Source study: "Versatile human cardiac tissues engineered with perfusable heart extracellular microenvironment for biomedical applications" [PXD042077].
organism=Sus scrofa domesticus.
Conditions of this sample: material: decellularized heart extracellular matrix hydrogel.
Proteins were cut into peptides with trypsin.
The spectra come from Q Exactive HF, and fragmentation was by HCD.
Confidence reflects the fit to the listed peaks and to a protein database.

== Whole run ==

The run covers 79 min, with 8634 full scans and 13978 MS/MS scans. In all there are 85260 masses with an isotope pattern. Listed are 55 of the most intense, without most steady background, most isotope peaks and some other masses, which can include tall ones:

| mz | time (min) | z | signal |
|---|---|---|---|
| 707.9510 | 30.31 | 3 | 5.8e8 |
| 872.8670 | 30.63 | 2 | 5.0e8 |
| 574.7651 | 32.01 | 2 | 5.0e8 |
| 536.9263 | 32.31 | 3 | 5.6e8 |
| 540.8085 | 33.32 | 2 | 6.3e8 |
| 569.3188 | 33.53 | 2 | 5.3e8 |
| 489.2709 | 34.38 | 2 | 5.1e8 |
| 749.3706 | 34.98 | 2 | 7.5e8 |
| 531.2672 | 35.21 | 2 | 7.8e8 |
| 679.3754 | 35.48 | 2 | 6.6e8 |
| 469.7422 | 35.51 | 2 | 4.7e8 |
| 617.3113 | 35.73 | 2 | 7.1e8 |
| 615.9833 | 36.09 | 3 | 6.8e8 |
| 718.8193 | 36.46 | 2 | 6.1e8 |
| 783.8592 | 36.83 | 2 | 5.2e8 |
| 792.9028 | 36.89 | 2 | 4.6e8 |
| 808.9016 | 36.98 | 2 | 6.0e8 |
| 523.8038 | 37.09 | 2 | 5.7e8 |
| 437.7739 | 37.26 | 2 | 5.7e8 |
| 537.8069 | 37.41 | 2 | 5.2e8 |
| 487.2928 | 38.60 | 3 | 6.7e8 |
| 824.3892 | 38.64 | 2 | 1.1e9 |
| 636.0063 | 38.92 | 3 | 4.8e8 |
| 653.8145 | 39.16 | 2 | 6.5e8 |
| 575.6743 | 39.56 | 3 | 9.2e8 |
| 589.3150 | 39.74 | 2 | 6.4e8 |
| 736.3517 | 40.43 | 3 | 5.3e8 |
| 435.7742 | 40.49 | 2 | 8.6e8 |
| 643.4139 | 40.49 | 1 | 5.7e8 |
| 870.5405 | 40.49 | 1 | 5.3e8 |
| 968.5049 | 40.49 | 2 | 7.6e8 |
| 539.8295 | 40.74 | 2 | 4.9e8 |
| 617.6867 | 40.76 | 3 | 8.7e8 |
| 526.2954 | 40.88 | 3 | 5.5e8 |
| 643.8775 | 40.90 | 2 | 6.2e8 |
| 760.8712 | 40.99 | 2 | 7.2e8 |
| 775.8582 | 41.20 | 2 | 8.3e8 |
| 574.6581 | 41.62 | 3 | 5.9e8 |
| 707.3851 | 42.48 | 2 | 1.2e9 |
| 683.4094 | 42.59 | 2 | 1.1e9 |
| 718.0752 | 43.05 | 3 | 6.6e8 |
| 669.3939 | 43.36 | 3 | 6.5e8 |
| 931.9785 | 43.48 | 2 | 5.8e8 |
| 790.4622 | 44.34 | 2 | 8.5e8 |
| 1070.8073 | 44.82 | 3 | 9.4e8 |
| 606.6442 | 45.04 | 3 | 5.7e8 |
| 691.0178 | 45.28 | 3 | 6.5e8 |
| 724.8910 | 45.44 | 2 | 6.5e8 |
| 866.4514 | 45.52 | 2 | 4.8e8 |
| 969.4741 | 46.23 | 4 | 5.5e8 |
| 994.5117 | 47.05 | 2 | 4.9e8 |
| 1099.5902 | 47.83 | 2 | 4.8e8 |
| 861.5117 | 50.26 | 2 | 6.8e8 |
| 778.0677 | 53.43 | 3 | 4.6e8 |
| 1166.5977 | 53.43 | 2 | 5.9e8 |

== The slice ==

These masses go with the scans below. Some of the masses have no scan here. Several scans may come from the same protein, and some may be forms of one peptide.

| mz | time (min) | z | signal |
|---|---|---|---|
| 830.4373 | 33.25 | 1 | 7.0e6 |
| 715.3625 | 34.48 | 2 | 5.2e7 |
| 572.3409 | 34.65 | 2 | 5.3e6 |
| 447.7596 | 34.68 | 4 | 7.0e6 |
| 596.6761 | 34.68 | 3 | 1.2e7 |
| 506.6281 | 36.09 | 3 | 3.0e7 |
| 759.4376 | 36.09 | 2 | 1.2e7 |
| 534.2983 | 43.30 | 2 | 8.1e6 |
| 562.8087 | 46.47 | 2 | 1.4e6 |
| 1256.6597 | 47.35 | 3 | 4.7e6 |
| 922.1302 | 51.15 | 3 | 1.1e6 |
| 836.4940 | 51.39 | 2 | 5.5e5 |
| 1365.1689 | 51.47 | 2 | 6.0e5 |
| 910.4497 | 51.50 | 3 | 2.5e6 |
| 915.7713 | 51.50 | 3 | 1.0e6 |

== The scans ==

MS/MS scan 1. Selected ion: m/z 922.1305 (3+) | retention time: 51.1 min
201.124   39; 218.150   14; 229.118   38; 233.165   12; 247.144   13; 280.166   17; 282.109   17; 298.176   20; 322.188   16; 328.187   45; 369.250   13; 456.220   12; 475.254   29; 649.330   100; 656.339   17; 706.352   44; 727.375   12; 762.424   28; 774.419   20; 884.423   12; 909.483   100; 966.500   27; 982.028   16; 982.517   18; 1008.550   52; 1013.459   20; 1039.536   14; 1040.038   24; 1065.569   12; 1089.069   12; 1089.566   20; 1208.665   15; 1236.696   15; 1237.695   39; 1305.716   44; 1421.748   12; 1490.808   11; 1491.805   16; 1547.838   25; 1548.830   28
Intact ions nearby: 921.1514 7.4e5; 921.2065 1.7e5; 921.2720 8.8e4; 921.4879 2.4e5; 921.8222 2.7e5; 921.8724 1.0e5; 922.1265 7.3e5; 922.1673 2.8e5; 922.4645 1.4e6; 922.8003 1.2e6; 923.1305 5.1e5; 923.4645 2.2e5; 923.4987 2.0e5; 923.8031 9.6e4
Candidates, best first:
1) AANQAELE(cam)EIAFDPSLVFIPTEFR	15%
2) AANQAE(cam)LEEIAFDPSLVFIPTEFR	15%
Peak labels (best match):
  280.166 PSL-H2O internal
  298.176 PSL internal
  322.188 y2
  456.220 b5
  649.330 y5
  762.424 y6
  884.423 b8
  909.483 y7
  1008.550 y8
  1013.459 b9
  1208.665 y10
  1305.716 y11

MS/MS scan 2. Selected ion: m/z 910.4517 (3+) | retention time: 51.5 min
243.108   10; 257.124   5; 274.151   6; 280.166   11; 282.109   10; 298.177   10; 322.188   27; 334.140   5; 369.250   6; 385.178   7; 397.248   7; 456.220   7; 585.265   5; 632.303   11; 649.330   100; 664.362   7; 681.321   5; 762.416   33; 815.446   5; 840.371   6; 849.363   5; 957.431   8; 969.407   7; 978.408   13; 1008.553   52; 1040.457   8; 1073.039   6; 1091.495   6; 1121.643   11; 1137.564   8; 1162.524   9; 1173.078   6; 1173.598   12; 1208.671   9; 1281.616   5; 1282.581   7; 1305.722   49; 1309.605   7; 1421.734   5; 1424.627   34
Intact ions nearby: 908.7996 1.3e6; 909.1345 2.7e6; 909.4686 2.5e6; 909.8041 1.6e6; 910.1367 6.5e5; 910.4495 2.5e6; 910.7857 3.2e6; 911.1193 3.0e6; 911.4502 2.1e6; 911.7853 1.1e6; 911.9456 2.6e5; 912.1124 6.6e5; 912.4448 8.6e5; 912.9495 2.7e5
Candidates, best first:
1) AANQAELEEIAFDPSLVFIPTEFR and a sodium ion in place of a proton (+21.982 Da), position not fixed by the fragments	90%
Peak labels:
  243.108 NQ internal
  257.124 b3
  280.166 PSL-H2O internal
  298.177 PSL internal
  322.188 y2
  334.140 AFD internal
  385.178 b4
  456.220 b5
  585.265 b6
  632.303 y5-NH3
  649.330 y5
  681.321 b7-NH3
  762.416 y6
  978.408 b9
  1008.553 y8
  1073.039 y18^2+
  1091.495 b10
  1121.643 y9
  1137.564 y19^2+
  1162.524 b11
  1173.078 y20^2+
  1208.671 y10
  1281.616 a12
  1305.722 y11
  1309.605 b12
  1424.627 b13

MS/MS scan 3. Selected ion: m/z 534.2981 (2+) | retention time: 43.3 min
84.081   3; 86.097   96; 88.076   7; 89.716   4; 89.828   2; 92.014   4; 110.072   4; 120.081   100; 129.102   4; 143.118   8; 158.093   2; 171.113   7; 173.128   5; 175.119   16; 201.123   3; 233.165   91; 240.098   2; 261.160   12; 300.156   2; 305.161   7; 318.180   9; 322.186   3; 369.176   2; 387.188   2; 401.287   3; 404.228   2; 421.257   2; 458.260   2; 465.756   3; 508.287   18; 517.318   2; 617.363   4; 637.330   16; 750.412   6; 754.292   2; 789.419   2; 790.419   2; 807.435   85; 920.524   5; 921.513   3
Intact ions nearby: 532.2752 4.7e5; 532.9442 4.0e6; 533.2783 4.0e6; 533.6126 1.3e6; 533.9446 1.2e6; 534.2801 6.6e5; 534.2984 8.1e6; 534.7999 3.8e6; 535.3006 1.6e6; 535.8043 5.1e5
Candidates, best first:
1) FIGLESVFR	99%
Peak labels:
  86.097 L/I immonium
  120.081 F immonium
  143.118 IG-CO internal
  158.093 y1-NH3
  171.113 IG internal
  175.119 y1
  233.165 a2
  261.160 b2
  300.156 GLE internal
  305.161 y2-NH3
  318.180 b3
  322.186 y2
  387.188 GLES internal
  421.257 y3
  508.287 y4
  637.330 y5
  750.412 y6
  789.419 y7-H2O
  790.419 y7-NH3
  807.435 y7
  920.524 y8

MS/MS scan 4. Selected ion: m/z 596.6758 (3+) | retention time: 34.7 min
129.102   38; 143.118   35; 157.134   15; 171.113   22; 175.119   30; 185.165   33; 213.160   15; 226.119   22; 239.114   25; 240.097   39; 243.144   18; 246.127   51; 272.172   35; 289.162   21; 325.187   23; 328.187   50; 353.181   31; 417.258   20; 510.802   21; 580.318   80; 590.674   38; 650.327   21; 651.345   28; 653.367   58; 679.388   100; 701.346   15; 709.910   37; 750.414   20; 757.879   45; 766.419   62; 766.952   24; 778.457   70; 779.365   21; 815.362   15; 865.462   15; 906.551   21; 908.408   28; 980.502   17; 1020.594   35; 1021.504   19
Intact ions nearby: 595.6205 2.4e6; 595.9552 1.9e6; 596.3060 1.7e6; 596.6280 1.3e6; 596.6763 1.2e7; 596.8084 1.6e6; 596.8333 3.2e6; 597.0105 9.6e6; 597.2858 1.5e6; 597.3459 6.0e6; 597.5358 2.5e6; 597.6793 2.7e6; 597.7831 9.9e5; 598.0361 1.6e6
Candidates, best first:
1) QQIIDAVNKVVYKGGR	99%
Peak labels:
  143.118 AV-CO internal
  171.113 AV internal
  175.119 y1
  239.114 b2-H2O
  240.097 b2-NH3
  243.144 NK internal
  289.162 y3
  353.181 b3-NH3
  417.258 y4
  510.802 y9^2+
  580.318 y5
  590.674 prec-H2O^3+
  651.345 b6-H2O
  653.367 y12^2+
  679.388 y6
  709.910 y13^2+
  750.414 b7-H2O
  778.457 y7
  906.551 y8
  1020.594 y9

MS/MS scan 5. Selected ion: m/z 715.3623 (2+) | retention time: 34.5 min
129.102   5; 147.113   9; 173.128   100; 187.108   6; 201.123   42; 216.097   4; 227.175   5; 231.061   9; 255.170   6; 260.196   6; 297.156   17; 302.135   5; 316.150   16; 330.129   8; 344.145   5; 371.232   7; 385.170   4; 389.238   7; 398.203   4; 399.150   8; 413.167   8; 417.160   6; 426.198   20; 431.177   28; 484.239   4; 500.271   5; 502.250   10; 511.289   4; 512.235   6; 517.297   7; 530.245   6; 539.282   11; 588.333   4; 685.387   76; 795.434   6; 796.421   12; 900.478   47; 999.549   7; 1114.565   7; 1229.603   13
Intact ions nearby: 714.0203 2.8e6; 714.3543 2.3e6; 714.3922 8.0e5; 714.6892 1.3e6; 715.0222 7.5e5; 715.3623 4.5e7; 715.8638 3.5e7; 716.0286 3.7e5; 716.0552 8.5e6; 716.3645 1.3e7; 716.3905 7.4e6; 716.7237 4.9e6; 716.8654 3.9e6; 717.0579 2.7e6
Candidates, best first:
1) SLDDVSQPAQELK	99%
Peak labels:
  129.102 y1-H2O
  147.113 y1
  173.128 a2
  187.108 VS internal
  201.123 b2
  216.097 SQ internal
  231.061 DD internal
  260.196 y2
  297.156 QPA internal
  302.135 DVS internal
  316.150 b3
  330.129 DDV internal
  344.145 LDD internal
  371.232 y3-H2O
  389.238 y3
  413.167 b4-H2O
  417.160 DDVS internal
  426.198 PAQE internal
  431.177 b4
  500.271 y9^2+
  502.250 a5
  512.235 b5-H2O
  517.297 y4
  530.245 b5
  539.282 PAQEL internal
  588.333 y5
  685.387 y6
  795.434 y7-H2O
  796.421 y7-NH3
  900.478 y8
  999.549 y9
  1114.565 y10
  1229.603 y11

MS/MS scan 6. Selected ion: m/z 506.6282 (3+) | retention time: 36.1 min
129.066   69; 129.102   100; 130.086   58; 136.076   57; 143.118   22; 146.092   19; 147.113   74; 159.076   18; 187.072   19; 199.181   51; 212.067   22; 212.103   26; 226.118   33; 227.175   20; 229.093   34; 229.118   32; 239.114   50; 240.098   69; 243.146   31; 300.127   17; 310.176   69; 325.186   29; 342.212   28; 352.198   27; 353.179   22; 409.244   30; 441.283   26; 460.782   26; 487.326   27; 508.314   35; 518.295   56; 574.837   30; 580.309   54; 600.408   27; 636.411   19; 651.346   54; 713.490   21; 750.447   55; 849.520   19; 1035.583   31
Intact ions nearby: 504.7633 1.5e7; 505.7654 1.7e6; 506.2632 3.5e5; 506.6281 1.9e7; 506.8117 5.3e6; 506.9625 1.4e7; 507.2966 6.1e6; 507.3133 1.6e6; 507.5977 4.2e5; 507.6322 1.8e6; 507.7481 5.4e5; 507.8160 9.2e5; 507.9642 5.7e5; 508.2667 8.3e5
Against scan 4, this peptide measures about 270.14 Da lighter. Shifted by that mass: that scan's y4 to 147.113 (y1 here), y5 to 310.176 (y2 here), y6 to 409.244 (y3 here), y7 to 508.314 (y4 here), y8 to 636.411 (y5 here).
Candidates, best first:
1) QQIIDAVNKVVYK	99%
Peak labels:
  129.102 y1-H2O
  130.086 y1-NH3
  136.076 Y immonium
  147.113 y1
  159.076 DA-CO internal
  187.072 DA internal
  199.181 II-CO internal
  227.175 II internal
  229.118 ID internal
  239.114 b2-H2O
  240.098 b2-NH3
  243.146 NK internal
  310.176 y2
  342.212 a3
  352.198 b3-H2O
  353.179 b3-NH3
  409.244 y3
  441.283 VNKV internal
  460.782 y8^2+
  508.314 y4
  518.295 y9^2+
  574.837 y10^2+
  580.309 b5-H2O
  636.411 y5
  651.346 b6-H2O
  750.447 y6
  849.520 y7
  1035.583 y9

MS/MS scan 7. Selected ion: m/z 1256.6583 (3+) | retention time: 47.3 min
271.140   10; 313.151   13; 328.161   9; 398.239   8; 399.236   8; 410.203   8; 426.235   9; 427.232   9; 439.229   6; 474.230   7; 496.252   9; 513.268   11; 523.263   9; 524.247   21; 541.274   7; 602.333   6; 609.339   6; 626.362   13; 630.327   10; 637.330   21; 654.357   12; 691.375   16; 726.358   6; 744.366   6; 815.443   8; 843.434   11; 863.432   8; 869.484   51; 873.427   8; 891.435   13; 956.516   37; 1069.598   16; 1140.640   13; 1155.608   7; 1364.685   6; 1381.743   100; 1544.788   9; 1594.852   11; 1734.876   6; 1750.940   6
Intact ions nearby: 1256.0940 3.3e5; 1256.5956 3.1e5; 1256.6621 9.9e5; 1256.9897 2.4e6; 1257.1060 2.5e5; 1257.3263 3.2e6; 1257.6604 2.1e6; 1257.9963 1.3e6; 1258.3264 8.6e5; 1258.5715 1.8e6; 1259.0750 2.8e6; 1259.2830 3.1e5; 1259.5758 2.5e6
Candidates, best first: none found

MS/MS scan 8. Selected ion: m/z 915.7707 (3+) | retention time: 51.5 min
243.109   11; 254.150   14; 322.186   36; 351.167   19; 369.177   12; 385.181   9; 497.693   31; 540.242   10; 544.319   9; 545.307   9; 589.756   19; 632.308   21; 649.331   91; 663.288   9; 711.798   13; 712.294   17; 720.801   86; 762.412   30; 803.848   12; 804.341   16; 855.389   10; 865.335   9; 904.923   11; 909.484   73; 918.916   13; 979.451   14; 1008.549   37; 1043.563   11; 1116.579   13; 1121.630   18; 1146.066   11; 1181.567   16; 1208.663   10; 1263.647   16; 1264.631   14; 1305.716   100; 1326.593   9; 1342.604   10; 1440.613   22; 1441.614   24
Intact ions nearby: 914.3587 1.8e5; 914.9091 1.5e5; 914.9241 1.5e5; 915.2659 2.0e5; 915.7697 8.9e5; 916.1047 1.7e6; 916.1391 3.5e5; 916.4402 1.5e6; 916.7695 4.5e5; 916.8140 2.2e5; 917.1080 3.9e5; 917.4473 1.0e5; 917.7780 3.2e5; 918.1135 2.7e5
Candidates, best first:
1) AANQAELEEIAFDPSLVFIPTEFR with a calcium ion in place of two protons (+37.947 Da); the site is not settled	40%
Peak labels:
  243.109 NQ internal
  322.186 y2
  385.181 b4
  632.308 y5-NH3
  649.331 y5
  762.412 y6
  865.335 b8
  909.484 y7
  1008.549 y8
  1121.630 y9
  1208.663 y10
  1305.716 y11

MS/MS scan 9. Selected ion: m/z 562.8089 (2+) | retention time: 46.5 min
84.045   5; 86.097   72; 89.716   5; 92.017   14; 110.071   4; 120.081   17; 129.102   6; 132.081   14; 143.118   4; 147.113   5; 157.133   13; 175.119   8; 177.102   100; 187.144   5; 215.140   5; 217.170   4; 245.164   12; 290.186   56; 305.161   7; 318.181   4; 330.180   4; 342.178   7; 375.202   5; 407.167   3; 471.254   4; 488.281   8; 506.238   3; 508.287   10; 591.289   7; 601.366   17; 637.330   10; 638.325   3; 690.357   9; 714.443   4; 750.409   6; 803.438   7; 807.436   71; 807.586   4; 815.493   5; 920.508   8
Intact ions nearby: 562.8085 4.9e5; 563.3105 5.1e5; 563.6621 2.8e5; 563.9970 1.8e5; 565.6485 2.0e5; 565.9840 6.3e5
Compared with scan 3, the neutral mass is about 57.02 Da heavier. Shared peaks include that scan's y1, y4, y5, y6, y7 and y8. Shifted by that mass: that scan's b2 to 318.181, b3 to 375.202.
Candidates, best first:
1) (cam)-FIGLESVFR	85%
Peak labels:
  84.045 E-H2O immonium
  86.097 L/I immonium
  120.081 F immonium
  175.119 y1
  177.102 a1
  290.186 a2
  305.161 y2-NH3
  318.181 b2
  375.202 b3
  488.281 b4
  508.287 y4
  637.330 y5
  750.409 y6
  803.438 b7
  807.436 y7
  920.508 y8

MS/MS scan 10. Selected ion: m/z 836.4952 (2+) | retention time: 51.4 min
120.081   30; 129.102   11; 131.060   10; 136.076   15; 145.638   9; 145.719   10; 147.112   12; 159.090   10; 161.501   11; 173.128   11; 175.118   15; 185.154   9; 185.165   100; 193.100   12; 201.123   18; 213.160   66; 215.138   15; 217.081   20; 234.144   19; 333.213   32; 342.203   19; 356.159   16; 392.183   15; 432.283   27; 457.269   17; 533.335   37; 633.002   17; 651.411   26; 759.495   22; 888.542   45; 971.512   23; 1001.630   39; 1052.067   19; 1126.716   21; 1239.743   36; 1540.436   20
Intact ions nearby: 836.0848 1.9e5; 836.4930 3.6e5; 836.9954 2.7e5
Candidates, best first:
1) LVESELLEILTVVSK	99%
Peak labels:
  129.102 y1-H2O
  147.112 y1
  173.128 TV-CO internal
  185.165 a2
  201.123 TV internal
  213.160 b2
  215.138 LT internal
  217.081 ES internal
  234.144 y2
  333.213 y3
  342.203 b3
  432.283 y4
  457.269 EILT internal
  533.335 y5
  759.495 y7
  888.542 y8
  1001.630 y9

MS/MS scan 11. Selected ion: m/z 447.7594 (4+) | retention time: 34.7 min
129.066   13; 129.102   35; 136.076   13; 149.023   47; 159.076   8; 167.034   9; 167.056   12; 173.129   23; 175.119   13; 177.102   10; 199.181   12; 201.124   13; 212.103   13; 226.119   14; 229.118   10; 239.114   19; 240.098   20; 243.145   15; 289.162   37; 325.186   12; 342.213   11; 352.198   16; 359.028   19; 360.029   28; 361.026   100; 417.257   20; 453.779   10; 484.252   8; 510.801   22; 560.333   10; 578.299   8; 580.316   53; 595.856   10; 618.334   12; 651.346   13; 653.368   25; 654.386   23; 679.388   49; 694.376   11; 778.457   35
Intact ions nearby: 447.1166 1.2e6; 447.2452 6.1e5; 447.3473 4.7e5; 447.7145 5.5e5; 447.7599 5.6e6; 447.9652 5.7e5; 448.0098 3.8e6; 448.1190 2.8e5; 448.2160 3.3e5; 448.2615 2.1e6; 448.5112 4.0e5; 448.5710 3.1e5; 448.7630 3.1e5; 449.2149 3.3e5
The same neutral mass as scan 4, at another charge and at about the same time. Shared peaks include that scan's y1, y3, y4, y5, y6, y7, y9^2+ and y12^2+.
Candidates, best first:
1) QQIIDAVNKVVYKGGR	99%
Peak labels:
  136.076 Y immonium
  175.119 y1
  201.124 ID-CO internal
  229.118 ID internal
  239.114 b2-H2O
  240.098 b2-NH3
  243.145 NK internal
  289.162 y3
  342.213 a3
  352.198 b3-H2O
  417.257 y4
  453.779 y8^2+
  510.801 y9^2+
  560.333 y10^2+
  580.316 y5
  595.856 y11^2+
  651.346 b6-H2O
  653.368 y12^2+
  679.388 y6
  778.457 y7

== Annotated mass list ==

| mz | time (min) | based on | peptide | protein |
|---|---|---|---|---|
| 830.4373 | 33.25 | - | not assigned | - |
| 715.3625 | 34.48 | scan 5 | SLDDVSQPAQELK | a variant or close relative of COL6A3 |
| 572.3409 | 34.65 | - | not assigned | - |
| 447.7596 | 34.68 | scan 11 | QQIIDAVNKVVYKGGR | a variant or close relative of COL6A3 |
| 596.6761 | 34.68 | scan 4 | QQIIDAVNKVVYKGGR | a variant or close relative of COL6A3 |
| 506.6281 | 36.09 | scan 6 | QQIIDAVNKVVYK | a variant or close relative of COL6A3 |
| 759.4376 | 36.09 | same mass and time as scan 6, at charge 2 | QQIIDAVNKVVYK | a variant or close relative of COL6A3 |
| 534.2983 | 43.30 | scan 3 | FIGLESVFR | PTGR3 |
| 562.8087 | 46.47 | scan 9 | (cam)-FIGLESVFR | PTGR3 |
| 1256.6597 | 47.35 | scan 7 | not assigned | - |
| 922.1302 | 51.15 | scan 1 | AANQAELE(cam)EIAFDPSLVFIPTEFR (only a guess) | a variant or close relative of COL6A3, if the peptide is right |
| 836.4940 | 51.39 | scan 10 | LVESELLEILTVVSK | Unc-45 myosin chaperone B (A0A8D1GAF6) |
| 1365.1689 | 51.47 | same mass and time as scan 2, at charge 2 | AANQAELEEIAFDPSLVFIPTEFR with a sodium ion in place of a proton (+21.982 Da); the site is not settled | a variant or close relative of COL6A3 |
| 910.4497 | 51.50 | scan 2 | AANQAELEEIAFDPSLVFIPTEFR with a sodium ion in place of a proton (+21.982 Da) (unlocalised) | a variant or close relative of COL6A3 |
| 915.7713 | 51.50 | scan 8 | AANQAELEEIAFDPSLVFIPTEFR plus a calcium ion in place of two protons (+37.947 Da), site not determined (only a guess) | a variant or close relative of COL6A3, if the peptide is right |

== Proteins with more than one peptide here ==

- Scans 2, 4, 5, 6 and 11: 4 peptides of Collagen alpha-3(VI) chain (COL6A3, A0A8D0XST9) or of its close relatives. Scans 1 and 8 may belong here too.